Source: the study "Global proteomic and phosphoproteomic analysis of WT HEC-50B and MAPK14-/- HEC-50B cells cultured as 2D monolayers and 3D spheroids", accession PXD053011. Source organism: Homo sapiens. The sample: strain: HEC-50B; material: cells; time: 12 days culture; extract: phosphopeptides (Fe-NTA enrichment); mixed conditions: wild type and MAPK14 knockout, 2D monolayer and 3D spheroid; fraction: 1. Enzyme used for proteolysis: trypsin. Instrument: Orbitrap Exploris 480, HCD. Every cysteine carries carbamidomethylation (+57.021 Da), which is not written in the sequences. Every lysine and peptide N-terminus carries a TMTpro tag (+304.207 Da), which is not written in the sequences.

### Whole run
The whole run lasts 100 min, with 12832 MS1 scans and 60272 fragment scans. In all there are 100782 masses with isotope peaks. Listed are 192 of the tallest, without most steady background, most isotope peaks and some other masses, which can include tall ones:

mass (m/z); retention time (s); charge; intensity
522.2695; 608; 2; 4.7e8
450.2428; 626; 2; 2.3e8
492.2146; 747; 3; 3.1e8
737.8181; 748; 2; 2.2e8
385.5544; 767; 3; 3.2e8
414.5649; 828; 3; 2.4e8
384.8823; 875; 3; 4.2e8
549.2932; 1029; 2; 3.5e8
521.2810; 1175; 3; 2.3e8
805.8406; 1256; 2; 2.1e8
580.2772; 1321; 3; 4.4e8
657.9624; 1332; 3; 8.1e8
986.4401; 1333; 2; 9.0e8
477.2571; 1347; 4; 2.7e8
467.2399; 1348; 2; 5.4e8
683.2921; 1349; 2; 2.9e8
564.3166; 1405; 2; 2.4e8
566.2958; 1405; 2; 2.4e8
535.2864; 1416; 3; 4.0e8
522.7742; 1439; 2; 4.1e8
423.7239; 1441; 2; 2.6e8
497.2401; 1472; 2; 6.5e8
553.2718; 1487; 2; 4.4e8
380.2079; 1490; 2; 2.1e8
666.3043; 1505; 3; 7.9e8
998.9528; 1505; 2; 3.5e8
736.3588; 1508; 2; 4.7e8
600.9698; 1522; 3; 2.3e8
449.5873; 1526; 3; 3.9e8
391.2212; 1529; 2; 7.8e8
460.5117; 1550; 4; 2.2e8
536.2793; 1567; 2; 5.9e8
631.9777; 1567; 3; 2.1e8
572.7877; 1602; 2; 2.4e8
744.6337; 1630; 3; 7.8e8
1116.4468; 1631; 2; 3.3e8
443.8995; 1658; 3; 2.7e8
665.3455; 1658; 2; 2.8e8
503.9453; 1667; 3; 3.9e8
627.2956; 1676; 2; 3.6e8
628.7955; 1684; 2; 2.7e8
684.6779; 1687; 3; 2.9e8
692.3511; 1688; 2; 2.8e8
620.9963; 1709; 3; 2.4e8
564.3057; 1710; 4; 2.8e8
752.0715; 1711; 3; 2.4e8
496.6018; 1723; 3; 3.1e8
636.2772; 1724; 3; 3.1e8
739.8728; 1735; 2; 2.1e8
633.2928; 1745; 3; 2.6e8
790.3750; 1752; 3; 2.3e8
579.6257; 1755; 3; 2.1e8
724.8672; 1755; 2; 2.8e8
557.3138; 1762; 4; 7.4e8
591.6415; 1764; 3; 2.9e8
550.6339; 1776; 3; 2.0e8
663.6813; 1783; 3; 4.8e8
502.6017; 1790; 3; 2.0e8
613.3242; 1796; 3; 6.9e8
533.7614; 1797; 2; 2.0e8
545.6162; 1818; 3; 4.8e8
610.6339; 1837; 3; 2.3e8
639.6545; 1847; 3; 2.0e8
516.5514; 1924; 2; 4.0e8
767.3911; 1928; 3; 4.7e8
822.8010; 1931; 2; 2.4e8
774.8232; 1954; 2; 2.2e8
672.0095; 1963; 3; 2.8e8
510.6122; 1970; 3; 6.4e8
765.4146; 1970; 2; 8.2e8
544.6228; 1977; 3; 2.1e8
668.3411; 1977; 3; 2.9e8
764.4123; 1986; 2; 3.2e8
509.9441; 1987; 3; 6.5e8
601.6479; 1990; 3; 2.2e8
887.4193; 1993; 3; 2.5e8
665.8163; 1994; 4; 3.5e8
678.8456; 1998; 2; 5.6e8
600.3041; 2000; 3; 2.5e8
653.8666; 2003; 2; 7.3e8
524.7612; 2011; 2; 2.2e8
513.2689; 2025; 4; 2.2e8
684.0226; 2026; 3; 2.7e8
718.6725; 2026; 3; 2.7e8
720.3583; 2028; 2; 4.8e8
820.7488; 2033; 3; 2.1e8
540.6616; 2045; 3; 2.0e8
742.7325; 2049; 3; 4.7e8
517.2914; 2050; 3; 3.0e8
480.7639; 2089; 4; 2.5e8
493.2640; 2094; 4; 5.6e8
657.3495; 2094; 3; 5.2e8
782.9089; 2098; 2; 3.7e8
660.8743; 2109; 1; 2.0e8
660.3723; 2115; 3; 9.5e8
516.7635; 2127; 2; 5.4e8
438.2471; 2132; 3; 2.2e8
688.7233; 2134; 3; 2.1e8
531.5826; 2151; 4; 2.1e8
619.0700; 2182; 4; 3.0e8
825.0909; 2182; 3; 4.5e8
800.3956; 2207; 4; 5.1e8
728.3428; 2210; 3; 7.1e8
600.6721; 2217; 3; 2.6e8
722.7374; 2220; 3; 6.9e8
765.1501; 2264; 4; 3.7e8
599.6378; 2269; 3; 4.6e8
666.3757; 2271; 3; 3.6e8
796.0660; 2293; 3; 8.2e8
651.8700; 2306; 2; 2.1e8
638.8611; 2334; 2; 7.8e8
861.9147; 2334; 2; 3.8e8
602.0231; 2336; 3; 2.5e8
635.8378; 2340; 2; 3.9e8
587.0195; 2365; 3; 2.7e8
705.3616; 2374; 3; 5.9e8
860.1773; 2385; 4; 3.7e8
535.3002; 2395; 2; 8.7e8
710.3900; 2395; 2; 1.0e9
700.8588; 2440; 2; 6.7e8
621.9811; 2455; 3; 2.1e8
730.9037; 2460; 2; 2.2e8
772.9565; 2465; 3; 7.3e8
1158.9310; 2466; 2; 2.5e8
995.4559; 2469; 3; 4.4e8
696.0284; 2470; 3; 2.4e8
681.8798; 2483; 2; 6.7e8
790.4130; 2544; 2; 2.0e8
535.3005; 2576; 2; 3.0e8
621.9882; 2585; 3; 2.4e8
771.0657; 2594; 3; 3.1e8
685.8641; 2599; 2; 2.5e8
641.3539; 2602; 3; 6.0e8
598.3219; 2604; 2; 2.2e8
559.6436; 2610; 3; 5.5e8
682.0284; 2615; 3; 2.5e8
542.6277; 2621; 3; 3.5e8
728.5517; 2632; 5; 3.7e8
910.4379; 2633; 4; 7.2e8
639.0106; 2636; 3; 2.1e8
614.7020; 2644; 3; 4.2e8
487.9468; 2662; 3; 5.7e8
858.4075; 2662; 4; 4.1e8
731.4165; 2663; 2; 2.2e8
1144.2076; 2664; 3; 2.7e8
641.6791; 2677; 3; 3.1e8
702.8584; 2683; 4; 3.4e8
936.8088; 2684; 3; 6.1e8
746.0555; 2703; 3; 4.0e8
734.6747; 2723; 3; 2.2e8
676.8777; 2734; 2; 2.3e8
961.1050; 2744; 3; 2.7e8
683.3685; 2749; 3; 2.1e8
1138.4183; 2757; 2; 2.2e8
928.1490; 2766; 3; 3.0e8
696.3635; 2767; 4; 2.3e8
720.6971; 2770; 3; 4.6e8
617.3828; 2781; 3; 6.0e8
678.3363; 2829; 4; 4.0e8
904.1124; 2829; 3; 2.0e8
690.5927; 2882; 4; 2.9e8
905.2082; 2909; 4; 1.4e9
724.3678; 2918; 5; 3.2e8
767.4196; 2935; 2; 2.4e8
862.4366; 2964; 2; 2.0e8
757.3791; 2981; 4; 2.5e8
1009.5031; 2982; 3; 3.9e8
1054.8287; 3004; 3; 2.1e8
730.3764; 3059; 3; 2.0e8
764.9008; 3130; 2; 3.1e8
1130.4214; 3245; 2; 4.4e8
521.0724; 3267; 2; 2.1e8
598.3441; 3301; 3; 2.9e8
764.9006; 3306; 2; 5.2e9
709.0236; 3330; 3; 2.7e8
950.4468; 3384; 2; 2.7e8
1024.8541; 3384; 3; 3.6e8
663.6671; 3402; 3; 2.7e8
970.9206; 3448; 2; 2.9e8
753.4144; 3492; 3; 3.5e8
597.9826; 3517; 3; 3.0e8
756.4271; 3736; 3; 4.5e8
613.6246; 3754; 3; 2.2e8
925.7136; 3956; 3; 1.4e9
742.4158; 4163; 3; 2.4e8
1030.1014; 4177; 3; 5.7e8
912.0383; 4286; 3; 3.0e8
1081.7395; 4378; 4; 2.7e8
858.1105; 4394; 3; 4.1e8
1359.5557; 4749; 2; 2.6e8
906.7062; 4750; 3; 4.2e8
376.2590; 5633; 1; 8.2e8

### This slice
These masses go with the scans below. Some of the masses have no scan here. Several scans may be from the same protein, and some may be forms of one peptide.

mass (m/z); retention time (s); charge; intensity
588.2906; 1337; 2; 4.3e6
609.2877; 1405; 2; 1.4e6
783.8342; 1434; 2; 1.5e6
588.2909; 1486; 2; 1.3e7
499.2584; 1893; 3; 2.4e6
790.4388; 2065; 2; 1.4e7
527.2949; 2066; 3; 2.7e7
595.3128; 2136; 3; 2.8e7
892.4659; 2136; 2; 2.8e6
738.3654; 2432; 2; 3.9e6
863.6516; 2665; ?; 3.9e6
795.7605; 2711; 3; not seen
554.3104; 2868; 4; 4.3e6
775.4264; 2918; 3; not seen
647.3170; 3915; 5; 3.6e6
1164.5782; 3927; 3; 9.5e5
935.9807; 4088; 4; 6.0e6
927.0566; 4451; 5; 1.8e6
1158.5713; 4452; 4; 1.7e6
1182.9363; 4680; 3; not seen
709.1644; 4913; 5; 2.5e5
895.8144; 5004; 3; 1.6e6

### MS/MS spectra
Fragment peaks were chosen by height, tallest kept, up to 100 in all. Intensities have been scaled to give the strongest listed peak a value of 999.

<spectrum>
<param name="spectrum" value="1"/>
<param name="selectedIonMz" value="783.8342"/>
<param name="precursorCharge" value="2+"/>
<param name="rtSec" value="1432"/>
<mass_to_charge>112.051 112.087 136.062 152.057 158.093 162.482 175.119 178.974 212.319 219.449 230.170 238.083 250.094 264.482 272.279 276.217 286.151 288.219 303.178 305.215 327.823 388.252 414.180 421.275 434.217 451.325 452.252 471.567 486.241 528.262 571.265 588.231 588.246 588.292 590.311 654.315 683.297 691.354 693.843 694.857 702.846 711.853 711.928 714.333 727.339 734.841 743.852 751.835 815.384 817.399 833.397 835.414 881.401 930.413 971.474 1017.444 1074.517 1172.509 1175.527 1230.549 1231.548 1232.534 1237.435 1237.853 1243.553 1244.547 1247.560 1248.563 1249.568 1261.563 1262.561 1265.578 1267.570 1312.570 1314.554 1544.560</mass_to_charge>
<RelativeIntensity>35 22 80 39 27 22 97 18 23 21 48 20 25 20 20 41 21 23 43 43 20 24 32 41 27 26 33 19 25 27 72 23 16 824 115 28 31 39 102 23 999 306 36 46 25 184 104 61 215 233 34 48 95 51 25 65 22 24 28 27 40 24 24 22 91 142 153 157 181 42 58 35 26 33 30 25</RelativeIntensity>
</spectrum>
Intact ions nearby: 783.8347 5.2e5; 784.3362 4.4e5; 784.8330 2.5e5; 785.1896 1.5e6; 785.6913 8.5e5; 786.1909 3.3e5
What each peak is:
112.087	immonium R-NH3
158.093	y1-NH3
175.119	y1
286.151	y2-NH3
303.178	y2
305.215	whole tag
414.180	internal PGMQ
434.217	y3
452.252	b1
571.265	y5-NH3
588.292	y5
590.311	b3-CH4SO
654.315	b3
691.354	b4-CH4SO
714.333	y7-H3PO4
734.841	parent-H3PO4^2
751.835	parent-CH4SO^2
815.384	y8-H3PO4
881.401	b6-H3PO4
930.413	y9-H3PO4
1017.444	y10-H3PO4
Interpretation: M(+15.99)SDTGS(+79.97)PGMQR (98%)
From: Kinesin-like protein KIF1B (KIF1B, O60333)

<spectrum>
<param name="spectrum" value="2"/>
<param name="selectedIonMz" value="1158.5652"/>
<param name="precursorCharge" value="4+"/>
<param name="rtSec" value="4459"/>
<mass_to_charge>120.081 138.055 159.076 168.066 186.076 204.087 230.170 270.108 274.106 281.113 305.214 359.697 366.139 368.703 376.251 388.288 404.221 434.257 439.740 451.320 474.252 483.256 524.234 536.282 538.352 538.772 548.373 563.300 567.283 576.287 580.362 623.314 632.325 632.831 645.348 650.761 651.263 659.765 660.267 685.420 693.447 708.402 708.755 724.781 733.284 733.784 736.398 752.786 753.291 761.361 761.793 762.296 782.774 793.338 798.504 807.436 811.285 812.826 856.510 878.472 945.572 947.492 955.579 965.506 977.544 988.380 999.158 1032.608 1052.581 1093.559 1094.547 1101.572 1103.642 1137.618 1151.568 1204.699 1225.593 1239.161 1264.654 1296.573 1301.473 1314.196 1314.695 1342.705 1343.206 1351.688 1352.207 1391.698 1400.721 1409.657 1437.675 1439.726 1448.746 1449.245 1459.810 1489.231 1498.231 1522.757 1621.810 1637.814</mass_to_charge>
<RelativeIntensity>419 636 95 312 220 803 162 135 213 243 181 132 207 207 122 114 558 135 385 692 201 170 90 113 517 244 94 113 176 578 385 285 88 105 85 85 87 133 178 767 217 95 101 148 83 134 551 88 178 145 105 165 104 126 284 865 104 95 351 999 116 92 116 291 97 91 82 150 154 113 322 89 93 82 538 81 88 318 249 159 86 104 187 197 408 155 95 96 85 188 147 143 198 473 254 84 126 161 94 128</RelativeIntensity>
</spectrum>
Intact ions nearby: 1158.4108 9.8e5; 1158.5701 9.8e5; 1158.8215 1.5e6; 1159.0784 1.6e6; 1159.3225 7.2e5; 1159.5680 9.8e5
What each peak is:
120.081	immonium F
159.076	internal AS
270.108	internal PN(+0.98)G
305.214	whole tag
376.251	b1
451.320	y1
524.234	internal PPEAE
536.282	b2
538.352	y2
623.314	b3
685.420	y3
708.402	a4
736.398	b4
798.504	y4
807.436	b5
878.472	b6
945.572	y5
947.492	b7-H2O
965.506	b7
1032.608	y6
1052.581	y17-H3PO4^2
1094.547	b8
1101.572	y17^2
1103.642	y7
1151.568	b9
1204.699	y8
1264.654	b10
1314.196	y22-H3PO4^2
1314.695	y22-H3PO4^2 M+1
1342.705	y23-H3PO4^2
1343.206	y23-H3PO4^2 M+1
1351.688	b11
1391.698	y23^2
1448.746	y25-H3PO4^2
1449.245	y25-H3PO4^2 M+1
1459.810	y11
1489.231	y25-NH3^2
1637.814	b14
Interpretation: ACSLAASEGLSSAQPN(+0.98)GPPEAEPRPPQS(+79.97)PASTASFIFSK (85%); or none of these (15%)
From: NHS-like protein 3 (NHSL3, Q9P206)

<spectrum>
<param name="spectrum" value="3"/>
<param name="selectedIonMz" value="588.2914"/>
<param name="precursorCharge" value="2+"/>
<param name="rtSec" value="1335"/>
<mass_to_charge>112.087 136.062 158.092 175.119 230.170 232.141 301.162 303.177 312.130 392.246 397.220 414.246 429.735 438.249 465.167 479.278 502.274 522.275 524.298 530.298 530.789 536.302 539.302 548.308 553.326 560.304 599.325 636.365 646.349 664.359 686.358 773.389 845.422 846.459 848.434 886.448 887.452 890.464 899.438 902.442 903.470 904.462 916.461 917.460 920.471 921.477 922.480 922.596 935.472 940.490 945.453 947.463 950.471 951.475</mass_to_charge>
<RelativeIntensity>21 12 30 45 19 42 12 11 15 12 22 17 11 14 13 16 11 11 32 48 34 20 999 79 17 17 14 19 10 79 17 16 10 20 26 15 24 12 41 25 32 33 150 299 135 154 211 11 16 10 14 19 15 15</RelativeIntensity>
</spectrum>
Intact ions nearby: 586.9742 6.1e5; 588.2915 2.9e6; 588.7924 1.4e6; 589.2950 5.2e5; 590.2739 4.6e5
What each peak is:
112.087	immonium R-NH3
158.092	y1-NH3
175.119	y1
232.141	y2
301.162	y3-H3PO4
312.130	y5-NH3^2
392.246	b1
414.246	y4-H3PO4
479.278	b2
536.302	b3
539.302	parent-H3PO4^2
599.325	y6-H3PO4
636.365	a4
646.349	b4-H2O
664.359	b4
686.358	y7-H3PO4
846.459	b6-H3PO4
Interpretation: SSGQLS(+79.97)GR (99%)
From: NHS-like protein 3 (NHSL3, Q9P206)

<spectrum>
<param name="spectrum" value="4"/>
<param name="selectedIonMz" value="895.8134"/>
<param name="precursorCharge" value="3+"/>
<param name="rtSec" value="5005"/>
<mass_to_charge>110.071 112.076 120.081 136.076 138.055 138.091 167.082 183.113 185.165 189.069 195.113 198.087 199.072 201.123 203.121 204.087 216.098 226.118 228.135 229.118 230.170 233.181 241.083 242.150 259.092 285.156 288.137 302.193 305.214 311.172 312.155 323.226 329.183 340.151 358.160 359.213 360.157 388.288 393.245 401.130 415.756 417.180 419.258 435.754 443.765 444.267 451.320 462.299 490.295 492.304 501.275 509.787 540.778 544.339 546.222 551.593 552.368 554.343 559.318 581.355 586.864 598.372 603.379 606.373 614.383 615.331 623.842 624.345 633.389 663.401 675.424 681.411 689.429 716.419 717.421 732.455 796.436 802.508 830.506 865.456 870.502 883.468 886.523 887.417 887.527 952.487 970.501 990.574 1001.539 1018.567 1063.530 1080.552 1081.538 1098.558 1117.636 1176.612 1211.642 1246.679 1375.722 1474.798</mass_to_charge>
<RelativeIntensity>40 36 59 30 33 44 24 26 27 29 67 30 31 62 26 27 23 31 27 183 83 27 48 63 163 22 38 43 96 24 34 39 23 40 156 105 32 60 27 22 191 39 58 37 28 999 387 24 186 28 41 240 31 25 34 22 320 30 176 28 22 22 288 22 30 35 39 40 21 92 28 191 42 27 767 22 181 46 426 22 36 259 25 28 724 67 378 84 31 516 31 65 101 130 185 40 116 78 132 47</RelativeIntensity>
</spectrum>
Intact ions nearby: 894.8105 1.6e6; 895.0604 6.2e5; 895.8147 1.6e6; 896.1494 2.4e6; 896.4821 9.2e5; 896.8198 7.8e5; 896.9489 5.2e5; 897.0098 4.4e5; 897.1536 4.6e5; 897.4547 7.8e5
What each peak is:
189.069	internal GM
198.087	internal QS-H2O
201.123	internal VE-CO
216.098	internal QS
228.135	internal LN
229.118	internal VE
241.083	internal EE-H2O
242.150	internal LQ
259.092	internal EE
285.156	internal NIG
288.137	internal GMV
305.214	whole tag
311.172	internal LQS-H2O
329.183	internal LQS
340.151	internal VEE-H2O
358.160	internal VEE
360.157	internal MVE
417.180	internal GMVE
419.258	b1
451.320	y1
462.299	a2
490.295	b2
540.778	y7-H2O^2
552.368	y2
603.379	b3
663.401	y3-H2O
681.411	y3
689.429	a4
717.421	b4
796.436	y4
802.508	a5
830.506	b5
865.456	y5-H2O
870.502	b6-NH3
883.468	y5
887.527	b6
952.487	y6-H2O
970.501	y6
990.574	a7
1001.539	b7-NH3
1018.567	b7
1080.552	y7-H2O
1081.538	y7-NH3
1098.558	y7
1117.636	b8
1211.642	y8
1246.679	b9
1375.722	b10
1474.798	b11
Interpretation: NALNIGMVEEVLQSSDETK (99%)
From: Ethylmalonyl-CoA decarboxylase (ECHDC1, Q9NTX5)

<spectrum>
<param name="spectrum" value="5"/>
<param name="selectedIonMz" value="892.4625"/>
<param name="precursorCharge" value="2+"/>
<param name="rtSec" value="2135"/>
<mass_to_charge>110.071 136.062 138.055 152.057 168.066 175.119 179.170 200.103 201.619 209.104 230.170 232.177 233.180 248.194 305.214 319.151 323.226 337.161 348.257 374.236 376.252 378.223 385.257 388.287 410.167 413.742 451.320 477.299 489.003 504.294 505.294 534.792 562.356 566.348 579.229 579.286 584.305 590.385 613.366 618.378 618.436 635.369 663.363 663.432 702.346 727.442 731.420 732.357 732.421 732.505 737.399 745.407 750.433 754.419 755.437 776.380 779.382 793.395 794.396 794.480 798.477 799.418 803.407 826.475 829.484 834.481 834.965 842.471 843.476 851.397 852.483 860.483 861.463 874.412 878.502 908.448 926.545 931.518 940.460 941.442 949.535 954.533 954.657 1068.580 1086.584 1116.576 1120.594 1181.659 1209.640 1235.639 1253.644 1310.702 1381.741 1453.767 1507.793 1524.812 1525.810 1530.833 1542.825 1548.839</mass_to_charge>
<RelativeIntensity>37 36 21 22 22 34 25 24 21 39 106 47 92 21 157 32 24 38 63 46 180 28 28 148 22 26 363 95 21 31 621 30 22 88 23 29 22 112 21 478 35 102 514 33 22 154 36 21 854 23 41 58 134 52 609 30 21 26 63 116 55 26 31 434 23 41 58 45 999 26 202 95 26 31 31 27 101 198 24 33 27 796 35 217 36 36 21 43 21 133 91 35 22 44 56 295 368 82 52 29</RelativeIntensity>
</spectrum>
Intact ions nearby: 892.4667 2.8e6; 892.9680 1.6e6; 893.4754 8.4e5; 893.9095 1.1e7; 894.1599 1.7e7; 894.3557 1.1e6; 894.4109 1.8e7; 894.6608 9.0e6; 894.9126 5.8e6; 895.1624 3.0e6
What each peak is:
110.071	immonium H
200.103	internal AQ
209.104	internal HA
305.214	whole tag
337.161	internal HAQ
348.257	a1
376.252	b1
413.742	b5^2
451.320	y1
477.299	a2
505.294	b2
534.792	y7-H3PO4^2
566.348	y2
590.385	a3
618.378	b3
635.369	y3-H3PO4
727.442	a4
732.421	y4-H3PO4
755.437	b4
798.477	a5
826.475	b5
843.476	parent-H3PO4^2
860.483	y5-H3PO4
926.545	a6
931.518	y6-H3PO4
954.533	b6
1068.580	y7-H3PO4
1181.659	y8-H3PO4
1235.639	b9-H3PO4
1310.702	y9-H3PO4
Interpretation: AEIHAQPS(+79.97)DK (99%)
From: Isoform Alpha-6X1A of Integrin alpha-6 (ITGA6, P23229-2) (or a close relative)

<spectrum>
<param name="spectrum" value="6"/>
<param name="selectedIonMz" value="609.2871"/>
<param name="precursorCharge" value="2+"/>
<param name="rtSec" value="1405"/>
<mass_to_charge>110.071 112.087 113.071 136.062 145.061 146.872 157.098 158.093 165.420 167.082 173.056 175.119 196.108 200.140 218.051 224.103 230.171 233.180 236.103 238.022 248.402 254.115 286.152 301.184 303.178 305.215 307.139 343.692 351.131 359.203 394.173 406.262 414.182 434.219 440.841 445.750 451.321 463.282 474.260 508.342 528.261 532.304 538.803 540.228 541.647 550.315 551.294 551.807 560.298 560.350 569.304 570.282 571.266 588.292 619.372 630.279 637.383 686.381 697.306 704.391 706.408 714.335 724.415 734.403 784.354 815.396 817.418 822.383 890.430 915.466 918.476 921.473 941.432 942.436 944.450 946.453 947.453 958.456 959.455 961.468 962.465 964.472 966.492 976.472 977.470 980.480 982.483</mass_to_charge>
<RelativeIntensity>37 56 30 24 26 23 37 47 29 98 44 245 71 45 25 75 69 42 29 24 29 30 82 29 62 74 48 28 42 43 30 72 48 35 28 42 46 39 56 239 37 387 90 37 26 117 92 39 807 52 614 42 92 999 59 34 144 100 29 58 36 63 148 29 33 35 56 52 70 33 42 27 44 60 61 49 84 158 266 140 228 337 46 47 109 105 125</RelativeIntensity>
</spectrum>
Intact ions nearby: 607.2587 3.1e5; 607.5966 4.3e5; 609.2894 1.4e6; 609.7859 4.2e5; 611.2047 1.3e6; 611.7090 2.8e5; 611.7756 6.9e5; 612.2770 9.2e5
Compared with scan 1, this peptide measures about 349.09 Da lighter. The peaks in common include that scan's y1, y2, y3 and y5.
What each peak is:
112.087	immonium R-NH3
158.093	y1-NH3
175.119	y1
286.152	y2-NH3
303.178	y2
305.215	whole tag
406.262	b1
414.182	internal PGMQ
434.219	y3
463.282	b2
532.304	b3-H3PO4
560.298	parent-H3PO4^2
571.266	y5-NH3
588.292	y5
630.279	b3
686.381	b5-H3PO4
714.335	y7-H3PO4
784.354	b5
817.418	b6-H3PO4
Interpretation: TGS(+79.97)PGMQR (99%)
From: Kinesin-like protein KIF1B (KIF1B, O60333)

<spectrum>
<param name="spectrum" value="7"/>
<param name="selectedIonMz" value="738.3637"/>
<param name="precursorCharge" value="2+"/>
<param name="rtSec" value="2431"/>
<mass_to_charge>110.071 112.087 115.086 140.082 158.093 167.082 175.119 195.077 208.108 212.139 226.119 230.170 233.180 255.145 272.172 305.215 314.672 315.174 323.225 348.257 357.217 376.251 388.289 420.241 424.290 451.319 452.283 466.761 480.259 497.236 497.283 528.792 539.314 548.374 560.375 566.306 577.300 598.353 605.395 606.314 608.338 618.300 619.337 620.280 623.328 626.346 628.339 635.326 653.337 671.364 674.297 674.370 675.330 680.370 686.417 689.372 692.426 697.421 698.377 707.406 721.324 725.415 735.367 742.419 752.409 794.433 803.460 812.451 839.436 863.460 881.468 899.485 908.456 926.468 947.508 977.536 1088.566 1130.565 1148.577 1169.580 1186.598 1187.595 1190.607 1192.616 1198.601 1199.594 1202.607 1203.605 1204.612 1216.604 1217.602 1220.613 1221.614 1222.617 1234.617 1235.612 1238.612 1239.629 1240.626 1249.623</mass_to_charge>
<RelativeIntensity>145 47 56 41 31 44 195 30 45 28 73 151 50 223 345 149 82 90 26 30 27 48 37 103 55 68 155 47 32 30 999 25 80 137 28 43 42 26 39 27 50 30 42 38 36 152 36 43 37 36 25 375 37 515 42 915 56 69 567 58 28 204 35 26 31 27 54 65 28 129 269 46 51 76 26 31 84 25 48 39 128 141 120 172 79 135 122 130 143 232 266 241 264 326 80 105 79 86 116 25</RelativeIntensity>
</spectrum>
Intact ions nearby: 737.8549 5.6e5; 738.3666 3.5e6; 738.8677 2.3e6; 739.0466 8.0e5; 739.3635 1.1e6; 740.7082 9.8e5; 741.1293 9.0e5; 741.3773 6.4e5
What each peak is:
112.087	immonium R-NH3
158.093	y1-NH3
175.119	y1
255.145	y2-NH3
272.172	y2
305.215	whole tag
424.290	a1
452.283	b1
480.259	y4-NH3
497.283	y4
539.314	b2
566.306	y5-H3PO4
598.353	a3
608.338	b3-H2O
626.346	b3
653.337	y6-H3PO4
689.372	parent-H3PO4^2
697.421	a4
707.406	b4-H2O
725.415	b4
752.409	y7-H3PO4
794.433	b5-H2O
812.451	b5
839.436	y8-H3PO4
881.468	b6-H3PO4
926.468	y9-H3PO4
Interpretation: FSSVSS(+79.97)PQPR (99%)
From: NHS-like protein 3 (NHSL3, Q9P206)

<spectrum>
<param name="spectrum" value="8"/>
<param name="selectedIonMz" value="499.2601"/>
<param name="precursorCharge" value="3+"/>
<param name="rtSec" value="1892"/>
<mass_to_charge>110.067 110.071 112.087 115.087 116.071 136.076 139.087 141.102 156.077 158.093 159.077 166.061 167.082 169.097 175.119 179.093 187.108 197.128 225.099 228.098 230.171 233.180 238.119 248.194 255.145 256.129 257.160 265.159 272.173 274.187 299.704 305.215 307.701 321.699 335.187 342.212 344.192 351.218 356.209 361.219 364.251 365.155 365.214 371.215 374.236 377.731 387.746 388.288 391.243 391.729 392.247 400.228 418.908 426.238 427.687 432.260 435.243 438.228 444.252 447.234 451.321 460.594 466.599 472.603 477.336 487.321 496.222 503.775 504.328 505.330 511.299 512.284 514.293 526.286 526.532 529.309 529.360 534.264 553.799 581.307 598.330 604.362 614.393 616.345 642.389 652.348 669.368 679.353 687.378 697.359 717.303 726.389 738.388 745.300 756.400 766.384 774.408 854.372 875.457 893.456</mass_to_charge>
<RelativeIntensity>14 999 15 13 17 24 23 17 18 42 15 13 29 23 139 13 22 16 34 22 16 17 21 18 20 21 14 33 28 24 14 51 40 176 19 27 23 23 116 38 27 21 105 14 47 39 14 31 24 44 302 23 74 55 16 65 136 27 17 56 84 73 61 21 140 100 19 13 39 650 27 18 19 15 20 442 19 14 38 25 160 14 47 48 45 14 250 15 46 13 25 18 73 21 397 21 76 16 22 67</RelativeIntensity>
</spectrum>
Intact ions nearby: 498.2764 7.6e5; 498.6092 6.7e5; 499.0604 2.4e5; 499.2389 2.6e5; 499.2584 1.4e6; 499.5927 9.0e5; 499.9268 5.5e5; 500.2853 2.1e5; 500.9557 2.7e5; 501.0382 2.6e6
What each peak is:
110.071	immonium H
112.087	immonium R-NH3
141.102	internal PA-CO
158.093	y1-NH3
159.077	internal SA
169.097	internal PA
175.119	y1
187.108	internal SV
225.099	internal HS
238.119	internal PAS-H2O
256.129	internal PAS
257.160	y2-NH3
265.159	y5^2
274.187	y2
305.215	whole tag
321.699	b3^2
335.187	y7-H3PO4^2
344.192	y3-NH3
356.209	b4-H2O^2
361.219	y3
364.251	a1
365.214	b4^2
391.729	b5-H2O^2
392.247	b1
432.260	y4
435.243	b6-H3PO4^2
447.234	y9-H3PO4^2
466.599	parent-H3PO4^3
477.336	a2
487.321	b2-H2O
496.222	y9^2
503.775	y10-H3PO4^2
505.330	b2
511.299	y5-H2O
512.284	y5-NH3
529.309	y5
598.330	y6-H3PO4
614.393	a3
642.389	b3
669.368	y7-H3PO4
756.400	y8-H3PO4
854.372	y8
893.456	y9-H3PO4
Interpretation: SLHSAS(+79.97)PASVR (75%); or SLHS(+79.97)ASPASVR (20%)
From: NHS-like protein 3 (NHSL3, Q9P206)

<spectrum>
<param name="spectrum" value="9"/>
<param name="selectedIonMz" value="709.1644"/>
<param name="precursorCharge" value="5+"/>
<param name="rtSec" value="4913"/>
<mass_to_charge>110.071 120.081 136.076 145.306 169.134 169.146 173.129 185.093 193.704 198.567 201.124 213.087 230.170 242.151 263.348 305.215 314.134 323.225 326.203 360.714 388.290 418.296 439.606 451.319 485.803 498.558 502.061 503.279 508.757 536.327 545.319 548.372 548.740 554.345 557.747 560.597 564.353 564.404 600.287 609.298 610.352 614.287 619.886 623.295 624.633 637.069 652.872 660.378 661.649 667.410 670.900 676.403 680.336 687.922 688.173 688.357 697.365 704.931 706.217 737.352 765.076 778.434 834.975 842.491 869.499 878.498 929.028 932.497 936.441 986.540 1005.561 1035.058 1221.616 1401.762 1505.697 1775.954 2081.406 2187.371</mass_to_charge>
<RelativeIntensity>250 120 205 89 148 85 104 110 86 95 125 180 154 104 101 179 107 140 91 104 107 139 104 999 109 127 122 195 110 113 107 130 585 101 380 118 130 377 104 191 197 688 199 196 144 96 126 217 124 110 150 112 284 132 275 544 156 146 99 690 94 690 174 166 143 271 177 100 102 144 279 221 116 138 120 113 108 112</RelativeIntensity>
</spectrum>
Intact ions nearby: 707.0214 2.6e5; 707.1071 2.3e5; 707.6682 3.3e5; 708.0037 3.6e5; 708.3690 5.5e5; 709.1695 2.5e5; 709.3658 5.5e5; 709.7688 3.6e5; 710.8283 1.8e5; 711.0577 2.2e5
What each peak is:
136.076	immonium Y
173.129	internal SL-CO
185.093	internal DP-CO
201.124	internal SL
213.087	internal DP
305.215	whole tag
314.134	internal PDT
451.319	y1
557.747	b8-H2O^2
564.404	y2
614.287	b9-H2O^2
623.295	b9^2
688.357	b11-H3PO4^2
737.352	b11^2
778.434	y10^2
834.975	y11^2
842.491	y4
869.499	y12-H2O^2
878.498	y12^2
929.028	y13^2
986.540	y14^2
1035.058	y15^2
Interpretation: RGSGDTS(+79.97)SLIDPDTSLSELRDIYDLK (30%); or RGS(+79.97)GDTSSLIDPDTSLSELRDIYDLK (20%); or RGSGDT(+79.97)SSLIDPDTSLSELRDIYDLK (20%); or RGSGDTSS(+79.97)LIDPDTSLSELRDIYDLK (15%)
From: Leucine-rich repeat flightless-interacting protein 2 (LRRFIP2, Q9Y608)

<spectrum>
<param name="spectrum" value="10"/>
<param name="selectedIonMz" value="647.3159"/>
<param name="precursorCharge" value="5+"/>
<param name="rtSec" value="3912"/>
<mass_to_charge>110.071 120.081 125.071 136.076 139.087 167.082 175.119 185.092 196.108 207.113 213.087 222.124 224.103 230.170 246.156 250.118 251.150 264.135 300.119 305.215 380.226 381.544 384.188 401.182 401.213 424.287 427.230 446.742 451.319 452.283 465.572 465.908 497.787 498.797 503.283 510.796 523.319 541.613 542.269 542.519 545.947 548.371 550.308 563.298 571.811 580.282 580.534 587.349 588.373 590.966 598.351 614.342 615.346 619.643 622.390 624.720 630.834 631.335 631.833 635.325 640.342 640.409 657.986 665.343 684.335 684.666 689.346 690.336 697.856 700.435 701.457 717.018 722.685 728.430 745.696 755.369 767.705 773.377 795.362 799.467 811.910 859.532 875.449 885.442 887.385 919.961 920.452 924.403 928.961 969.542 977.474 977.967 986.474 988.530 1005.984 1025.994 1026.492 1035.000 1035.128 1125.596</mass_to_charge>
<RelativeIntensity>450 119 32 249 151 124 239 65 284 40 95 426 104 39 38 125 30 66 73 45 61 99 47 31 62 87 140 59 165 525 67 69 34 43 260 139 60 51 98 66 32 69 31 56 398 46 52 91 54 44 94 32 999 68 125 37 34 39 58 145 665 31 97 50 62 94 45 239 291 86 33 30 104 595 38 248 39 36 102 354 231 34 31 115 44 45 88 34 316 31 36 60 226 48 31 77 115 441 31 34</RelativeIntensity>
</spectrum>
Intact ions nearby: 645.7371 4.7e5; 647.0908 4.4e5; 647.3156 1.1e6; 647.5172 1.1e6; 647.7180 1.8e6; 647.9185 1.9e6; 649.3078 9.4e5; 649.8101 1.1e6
What each peak is:
110.071	immonium H
120.081	immonium F
136.076	immonium Y
175.119	y1
185.092	internal PD-CO
213.087	internal PD
251.150	internal HL
300.119	internal PDS
305.215	whole tag
381.544	y9^3
384.188	y3-NH3
401.213	y3
424.287	a1
427.230	y10^3
446.742	y7^2
452.283	b1
465.572	y11^3
465.908	y11^3 M+1
503.283	y8^2
541.613	y13^3
563.298	y9-NH3^2
571.811	y9^2
587.349	a2
615.346	b2
619.643	y15^3
631.335	y10-H2O^2
631.833	y10-NH3^2
635.325	y5
640.342	y10^2
657.986	y16^3
689.346	y11-NH3^2
690.336	y17^3
697.856	y11^2
700.435	a3
722.685	y18^3
728.430	b3
755.369	y12^2
799.467	b4
811.910	y13^2
875.449	y7-NH3
885.442	y14^2
919.961	y15-H2O^2
920.452	y15-NH3^2
928.961	y15^2
969.542	b6-H3PO4
977.474	y16-H2O^2
977.967	y16-NH3^2
986.474	y16^2
988.530	y8-NH3
1025.994	y17-H2O^2
1026.492	y17-NH3^2
1035.000	y17^2
1125.596	y9-NH3
Interpretation: FYLATS(+79.97)PPDSFLDDHHLTRPHPER (85%); or FYLAT(+79.97)SPPDSFLDDHHLTRPHPER (10%)
From: 5'-AMP-activated protein kinase catalytic subunit alpha-1 (PRKAA1, Q13131)

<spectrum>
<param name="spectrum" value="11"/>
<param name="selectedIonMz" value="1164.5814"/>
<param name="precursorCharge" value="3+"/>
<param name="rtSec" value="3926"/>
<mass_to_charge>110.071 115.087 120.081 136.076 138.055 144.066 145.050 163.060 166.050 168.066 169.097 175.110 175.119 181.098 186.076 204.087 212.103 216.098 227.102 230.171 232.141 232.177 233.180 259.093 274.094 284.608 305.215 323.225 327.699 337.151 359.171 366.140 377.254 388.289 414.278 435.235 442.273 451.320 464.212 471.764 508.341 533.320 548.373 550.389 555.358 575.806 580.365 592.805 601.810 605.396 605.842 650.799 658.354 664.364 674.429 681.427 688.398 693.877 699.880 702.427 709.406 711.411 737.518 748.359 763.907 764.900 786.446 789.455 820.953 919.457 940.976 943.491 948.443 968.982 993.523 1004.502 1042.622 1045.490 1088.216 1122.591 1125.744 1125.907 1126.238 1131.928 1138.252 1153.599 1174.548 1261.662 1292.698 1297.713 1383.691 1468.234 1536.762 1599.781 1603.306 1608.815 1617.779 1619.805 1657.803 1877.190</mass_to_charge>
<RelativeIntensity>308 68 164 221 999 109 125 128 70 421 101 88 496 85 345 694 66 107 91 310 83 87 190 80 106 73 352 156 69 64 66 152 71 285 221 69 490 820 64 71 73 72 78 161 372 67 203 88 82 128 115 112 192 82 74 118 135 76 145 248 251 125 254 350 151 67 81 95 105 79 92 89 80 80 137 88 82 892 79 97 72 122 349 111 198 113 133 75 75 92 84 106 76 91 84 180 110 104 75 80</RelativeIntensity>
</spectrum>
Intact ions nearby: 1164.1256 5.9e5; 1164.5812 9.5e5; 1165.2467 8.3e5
What each peak is:
110.071	immonium H
120.081	immonium F
175.119	y1
216.098	internal AGS
305.215	whole tag
359.171	y3-H2O
414.278	a1
442.273	b1
464.212	y4
555.358	b2
601.810	b8-H3PO4^2
650.799	b8^2
658.354	b9-H3PO4^2
674.429	a3
693.877	b10-H3PO4^2
702.427	b3
748.359	y8
789.455	b4
948.443	y10
968.982	y16^2
1004.502	y17^2
1045.490	y11
1131.928	parent-H3PO4^3
1153.599	y20^2
1174.548	y12
Interpretation: HLFSS(+79.97)TENLAAGSWKEPAEGGGLSSDR (65%); or HLFSST(+79.97)ENLAAGSWKEPAEGGGLSSDR (15%); or HLFS(+79.97)STENLAAGSWKEPAEGGGLSSDR (10%)
From: Rab11 family-interacting protein 1 (RAB11FIP1, Q6WKZ4)

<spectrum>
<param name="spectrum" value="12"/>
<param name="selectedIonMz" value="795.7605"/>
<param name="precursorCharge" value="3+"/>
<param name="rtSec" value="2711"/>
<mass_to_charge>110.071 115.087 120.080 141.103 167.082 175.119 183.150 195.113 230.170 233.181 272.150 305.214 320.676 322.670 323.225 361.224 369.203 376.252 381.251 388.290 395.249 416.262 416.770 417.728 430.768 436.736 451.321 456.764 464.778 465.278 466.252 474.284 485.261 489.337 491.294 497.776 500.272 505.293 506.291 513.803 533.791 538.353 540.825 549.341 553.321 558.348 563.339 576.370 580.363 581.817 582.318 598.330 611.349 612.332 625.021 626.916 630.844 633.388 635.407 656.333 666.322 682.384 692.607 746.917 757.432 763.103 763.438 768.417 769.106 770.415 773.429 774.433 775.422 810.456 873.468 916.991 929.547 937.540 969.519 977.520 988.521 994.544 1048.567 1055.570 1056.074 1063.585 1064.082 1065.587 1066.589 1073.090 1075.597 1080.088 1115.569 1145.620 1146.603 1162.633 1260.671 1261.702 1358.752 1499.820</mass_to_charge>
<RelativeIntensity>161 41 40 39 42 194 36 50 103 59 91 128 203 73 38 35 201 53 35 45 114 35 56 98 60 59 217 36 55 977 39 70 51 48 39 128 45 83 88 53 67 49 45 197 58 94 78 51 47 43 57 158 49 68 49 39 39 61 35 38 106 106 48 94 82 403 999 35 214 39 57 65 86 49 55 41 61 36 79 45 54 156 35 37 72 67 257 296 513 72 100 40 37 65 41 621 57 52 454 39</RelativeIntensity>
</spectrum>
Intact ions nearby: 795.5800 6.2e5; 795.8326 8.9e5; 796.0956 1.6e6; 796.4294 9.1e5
What each peak is:
110.071	immonium H
175.119	y1
305.214	whole tag
376.252	b1
395.249	b5^2
416.262	y4
430.768	b6^2
465.278	b7-H3PO4^2
489.337	b2
497.776	y10^2
513.803	b8-H3PO4^2
553.321	y5
563.339	b9-H3PO4^2
576.370	b3
581.817	y12^2
582.318	y12^2 M+1
612.332	b9^2
633.388	b4
763.103	parent-H3PO4^3
763.438	parent-H3PO4^3 M+1
810.456	y8
916.991	b16^2
929.547	b7-H3PO4
977.520	y10-NH3
994.544	y10
1065.587	y11
1162.633	y12
1261.702	y13
1358.752	y14
Interpretation: ALSGRAS(+79.97)PVPAPSSGLHAAVR (99%)
From: NHS-like protein 3 (NHSL3, Q9P206)

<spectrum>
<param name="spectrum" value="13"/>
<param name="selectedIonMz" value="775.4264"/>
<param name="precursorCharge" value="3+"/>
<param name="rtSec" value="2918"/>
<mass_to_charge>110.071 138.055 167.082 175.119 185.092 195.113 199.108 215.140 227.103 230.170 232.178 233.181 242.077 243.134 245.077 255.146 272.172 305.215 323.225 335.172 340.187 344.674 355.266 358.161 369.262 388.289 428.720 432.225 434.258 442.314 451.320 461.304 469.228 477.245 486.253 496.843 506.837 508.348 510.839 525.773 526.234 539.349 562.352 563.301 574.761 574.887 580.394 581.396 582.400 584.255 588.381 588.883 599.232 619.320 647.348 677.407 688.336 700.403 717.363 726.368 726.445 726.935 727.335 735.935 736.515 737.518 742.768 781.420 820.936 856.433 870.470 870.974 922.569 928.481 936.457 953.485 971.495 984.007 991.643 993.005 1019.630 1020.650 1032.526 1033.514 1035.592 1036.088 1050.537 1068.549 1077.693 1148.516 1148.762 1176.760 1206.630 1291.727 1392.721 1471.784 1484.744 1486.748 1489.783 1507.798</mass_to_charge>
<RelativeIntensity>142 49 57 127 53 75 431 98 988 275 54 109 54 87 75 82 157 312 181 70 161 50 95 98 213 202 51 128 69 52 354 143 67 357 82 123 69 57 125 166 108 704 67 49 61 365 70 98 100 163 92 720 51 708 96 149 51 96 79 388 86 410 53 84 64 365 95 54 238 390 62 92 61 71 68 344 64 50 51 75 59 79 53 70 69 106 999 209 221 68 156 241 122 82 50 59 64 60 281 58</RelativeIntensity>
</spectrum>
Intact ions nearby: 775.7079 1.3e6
What each peak is:
167.082	internal PS-H2O
175.119	y1
185.092	internal PS
195.113	internal PP
255.146	y2-NH3
272.172	y2
305.215	whole tag
344.674	y6-H3PO4^2
369.262	b1^2
428.720	y8-H3PO4^2
461.304	b3^2
477.245	y9-H3PO4^2
510.839	b4^2
525.773	y10-H3PO4^2
526.234	y9^2
539.349	b5^2
574.761	y10^2
588.883	b6^2
619.320	y5
688.336	y6-H3PO4
737.518	b1
742.768	parent-H3PO4^3
856.433	y8-H3PO4
953.485	y9-H3PO4
1050.537	y10-H3PO4
1077.693	b5
1148.516	y10
1148.762	a6
1176.760	b6
1206.630	y12-H3PO4
1392.721	y14-H3PO4
1489.783	y15-H3PO4
Interpretation: KPSVGVPPPAS(+79.97)PSYPR (99%)
From: NHS-like protein 3 (NHSL3, Q9P206)

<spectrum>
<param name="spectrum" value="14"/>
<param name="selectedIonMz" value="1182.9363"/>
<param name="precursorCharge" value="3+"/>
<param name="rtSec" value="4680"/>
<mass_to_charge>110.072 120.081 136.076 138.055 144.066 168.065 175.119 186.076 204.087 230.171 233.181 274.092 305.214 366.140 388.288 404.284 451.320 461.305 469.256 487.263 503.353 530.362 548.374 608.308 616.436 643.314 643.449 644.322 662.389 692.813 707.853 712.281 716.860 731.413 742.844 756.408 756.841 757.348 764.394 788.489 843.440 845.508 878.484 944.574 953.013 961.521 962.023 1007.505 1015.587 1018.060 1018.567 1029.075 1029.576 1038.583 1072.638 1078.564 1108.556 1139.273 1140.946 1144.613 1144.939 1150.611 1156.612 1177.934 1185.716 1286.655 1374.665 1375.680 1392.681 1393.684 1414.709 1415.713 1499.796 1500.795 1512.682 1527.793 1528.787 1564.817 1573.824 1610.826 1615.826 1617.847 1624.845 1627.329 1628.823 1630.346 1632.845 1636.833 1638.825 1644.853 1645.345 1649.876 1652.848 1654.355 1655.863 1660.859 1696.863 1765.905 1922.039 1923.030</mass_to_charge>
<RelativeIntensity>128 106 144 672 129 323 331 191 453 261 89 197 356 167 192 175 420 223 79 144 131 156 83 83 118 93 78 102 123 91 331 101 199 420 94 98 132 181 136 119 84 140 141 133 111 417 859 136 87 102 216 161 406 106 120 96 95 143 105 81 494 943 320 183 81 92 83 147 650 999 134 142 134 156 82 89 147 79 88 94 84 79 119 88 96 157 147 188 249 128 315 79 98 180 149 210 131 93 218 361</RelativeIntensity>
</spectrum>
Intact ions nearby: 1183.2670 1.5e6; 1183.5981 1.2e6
What each peak is:
120.081	immonium F
136.076	immonium Y
175.119	y1
305.214	whole tag
469.256	y3
608.308	b8-H3PO4^2
643.314	y5
643.449	internal LPK
662.389	b3
692.813	b9^2
707.853	b10-H3PO4^2
731.413	b4-H3PO4
756.408	y6
756.841	b10^2
757.348	b10^2 M+1
764.394	b11-H3PO4^2
843.440	y7
878.484	b5-H3PO4
953.013	y14-NH3^2
961.521	y14^2
962.023	y14^2 M+1
1018.060	y15^2
1018.567	y15^2 M+1
1029.075	b13-H3PO4^2
1286.655	b9-H3PO4
1374.665	y12-H2O
1375.680	y12-NH3
1392.681	y12
1393.684	y12 M+1
1414.709	b10-H3PO4
1415.713	b10-H3PO4 M+1
1512.682	b10
1527.793	b11-H3PO4
1528.787	b11-H3PO4 M+1
1624.845	b12-H3PO4
1922.039	y14
1923.030	y14 M+1
Interpretation: SRNS(+79.97)FSSYAQLPKPTSTYSLSSFFR (50%); or SRNSFS(+79.97)SYAQLPKPTSTYSLSSFFR (30%); or SRNSFSS(+79.97)YAQLPKPTSTYSLSSFFR (10%)
From: Spermatogenesis-defective protein 39 homolog (VIPAS39, Q9H9C1)

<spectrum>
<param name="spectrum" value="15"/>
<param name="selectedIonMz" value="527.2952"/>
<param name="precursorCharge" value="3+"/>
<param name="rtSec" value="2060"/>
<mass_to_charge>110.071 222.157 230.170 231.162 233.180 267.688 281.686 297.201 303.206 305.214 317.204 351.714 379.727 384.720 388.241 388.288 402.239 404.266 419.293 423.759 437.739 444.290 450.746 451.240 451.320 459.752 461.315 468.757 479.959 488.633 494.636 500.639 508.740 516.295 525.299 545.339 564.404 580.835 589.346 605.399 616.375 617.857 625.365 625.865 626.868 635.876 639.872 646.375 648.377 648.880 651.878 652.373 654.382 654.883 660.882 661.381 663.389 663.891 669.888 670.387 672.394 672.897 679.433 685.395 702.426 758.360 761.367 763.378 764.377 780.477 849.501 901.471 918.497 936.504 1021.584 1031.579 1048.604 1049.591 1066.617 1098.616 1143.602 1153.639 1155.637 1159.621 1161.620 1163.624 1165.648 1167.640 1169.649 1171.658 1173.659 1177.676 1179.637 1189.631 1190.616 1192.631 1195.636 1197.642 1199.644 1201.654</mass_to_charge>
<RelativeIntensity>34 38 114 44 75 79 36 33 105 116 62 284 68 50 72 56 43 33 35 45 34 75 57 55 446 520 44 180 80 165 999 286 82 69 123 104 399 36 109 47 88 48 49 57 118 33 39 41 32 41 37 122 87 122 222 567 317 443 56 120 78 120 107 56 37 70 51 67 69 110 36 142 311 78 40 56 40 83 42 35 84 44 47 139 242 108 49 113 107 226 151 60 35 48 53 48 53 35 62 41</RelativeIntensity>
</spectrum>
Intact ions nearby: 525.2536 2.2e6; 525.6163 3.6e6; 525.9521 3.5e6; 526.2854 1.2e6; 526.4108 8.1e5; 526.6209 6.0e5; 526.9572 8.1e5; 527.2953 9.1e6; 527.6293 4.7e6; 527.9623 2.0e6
What each peak is:
231.162	b1^2
281.686	b2^2
305.214	whole tag
317.204	b3^2
351.714	b4-H3PO4^2
402.239	b5-H3PO4^2
451.320	y1
459.752	b6-H3PO4^2
461.315	b1
494.636	parent-H3PO4^3
508.740	b6^2
516.295	b7-H3PO4^2
545.339	b2-NH3
564.404	y2
605.399	a3
616.375	b3-NH3
679.433	y3
702.426	b4-H3PO4
780.477	y4
849.501	y5-H3PO4
918.497	b6-H3PO4
1021.584	y7-H3PO4
1031.579	b7-H3PO4
Interpretation: RTAS(+79.97)TDLK (99%)
From: Rab11 family-interacting protein 1 (RAB11FIP1, Q6WKZ4)

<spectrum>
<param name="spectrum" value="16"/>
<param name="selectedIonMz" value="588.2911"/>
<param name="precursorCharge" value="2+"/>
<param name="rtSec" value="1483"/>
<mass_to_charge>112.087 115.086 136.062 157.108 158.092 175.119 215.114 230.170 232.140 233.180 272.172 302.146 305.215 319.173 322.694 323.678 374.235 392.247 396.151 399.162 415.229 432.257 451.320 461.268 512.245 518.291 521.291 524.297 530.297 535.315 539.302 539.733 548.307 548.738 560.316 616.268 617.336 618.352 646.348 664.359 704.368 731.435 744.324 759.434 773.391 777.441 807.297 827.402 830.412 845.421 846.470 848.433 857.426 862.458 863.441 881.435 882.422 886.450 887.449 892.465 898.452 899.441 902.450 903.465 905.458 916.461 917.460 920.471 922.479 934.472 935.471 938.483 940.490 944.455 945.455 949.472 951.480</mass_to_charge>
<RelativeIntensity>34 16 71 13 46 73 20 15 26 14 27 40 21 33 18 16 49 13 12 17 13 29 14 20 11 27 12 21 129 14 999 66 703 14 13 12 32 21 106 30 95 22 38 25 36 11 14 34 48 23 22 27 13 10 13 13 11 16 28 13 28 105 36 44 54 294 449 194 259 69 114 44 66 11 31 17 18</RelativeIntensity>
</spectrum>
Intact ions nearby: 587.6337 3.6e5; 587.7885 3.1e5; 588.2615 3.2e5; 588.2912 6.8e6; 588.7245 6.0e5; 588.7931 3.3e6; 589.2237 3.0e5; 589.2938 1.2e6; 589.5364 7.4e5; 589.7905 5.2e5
What each peak is:
112.087	immonium R-NH3
157.108	y1-H2O
158.092	y1-NH3
175.119	y1
215.114	y2-NH3
232.140	y2
302.146	y3-NH3
305.215	whole tag
319.173	y3
415.229	y4-NH3
432.257	y4
461.268	b2-H3PO4
518.291	b3-H3PO4
539.302	parent-H3PO4^2
560.316	y5
616.268	b3
617.336	y6
646.348	b4-H3PO4
704.368	y7
744.324	b4
759.434	b5-H3PO4
846.470	b6-H3PO4
Interpretation: S(+79.97)SGQLSGR (85%); or SS(+79.97)GQLSGR (10%)
From: NHS-like protein 3 (NHSL3, Q9P206)

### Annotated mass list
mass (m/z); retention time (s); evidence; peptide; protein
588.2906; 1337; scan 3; SSGQLS(+79.97)GR; NHSL3
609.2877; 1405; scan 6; TGS(+79.97)PGMQR; KIF1B
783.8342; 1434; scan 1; M(+15.99)SDTGS(+79.97)PGMQR; KIF1B
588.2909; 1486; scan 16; S(+79.97)SGQLSGR (site uncertain); NHSL3
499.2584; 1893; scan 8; SLHSAS(+79.97)PASVR (site uncertain); NHSL3
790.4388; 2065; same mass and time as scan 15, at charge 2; RTAS(+79.97)TDLK; RAB11FIP1
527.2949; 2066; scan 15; RTAS(+79.97)TDLK; RAB11FIP1
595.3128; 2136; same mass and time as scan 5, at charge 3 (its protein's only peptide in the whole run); AEIHAQPS(+79.97)DK; ITGA6 (or a close relative) (rests on one peptide)
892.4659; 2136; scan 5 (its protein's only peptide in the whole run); AEIHAQPS(+79.97)DK; ITGA6 (or a close relative) (rests on one peptide)
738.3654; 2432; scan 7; FSSVSS(+79.97)PQPR; NHSL3
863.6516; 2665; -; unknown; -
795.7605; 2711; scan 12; ALSGRAS(+79.97)PVPAPSSGLHAAVR; NHSL3
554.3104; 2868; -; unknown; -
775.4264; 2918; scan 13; KPSVGVPPPAS(+79.97)PSYPR; NHSL3
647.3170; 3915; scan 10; FYLATS(+79.97)PPDSFLDDHHLTRPHPER (site uncertain); PRKAA1
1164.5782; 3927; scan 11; HLFSS(+79.97)TENLAAGSWKEPAEGGGLSSDR (site uncertain); RAB11FIP1
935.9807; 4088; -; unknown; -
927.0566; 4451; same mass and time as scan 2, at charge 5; ACSLAASEGLSSAQPN(+0.98)GPPEAEPRPPQS(+79.97)PASTASFIFSK; NHSL3
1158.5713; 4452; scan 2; ACSLAASEGLSSAQPN(+0.98)GPPEAEPRPPQS(+79.97)PASTASFIFSK; NHSL3
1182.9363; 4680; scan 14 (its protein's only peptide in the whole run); SRNS(+79.97)FSSYAQLPKPTSTYSLSSFFR (site uncertain); VIPAS39 (rests on one peptide)
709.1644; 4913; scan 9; RGSGDTS(+79.97)SLIDPDTSLSELRDIYDLK (site uncertain); LRRFIP2
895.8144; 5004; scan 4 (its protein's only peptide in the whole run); NALNIGMVEEVLQSSDETK; ECHDC1 (rests on one peptide)

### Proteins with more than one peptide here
- Scans 1 and 6: 2 peptides of Kinesin-like protein KIF1B (KIF1B, O60333). These scans cover residues 1449-1459 of its 1816 residues.
- Scans 2, 3, 7, 8, 12, 13 and 16: 6 peptides of NHS-like protein 3 (NHSL3, Q9P206). These scans cover residues 322-332, 337-346, 421-428, 856-876, 879-917 and 969-984 of its 1035 residues.
- Scans 11 and 15: 2 peptides of Rab11 family-interacting protein 1 (RAB11FIP1, Q6WKZ4). These scans cover residues 277-284 and 353-379 of its 1283 residues.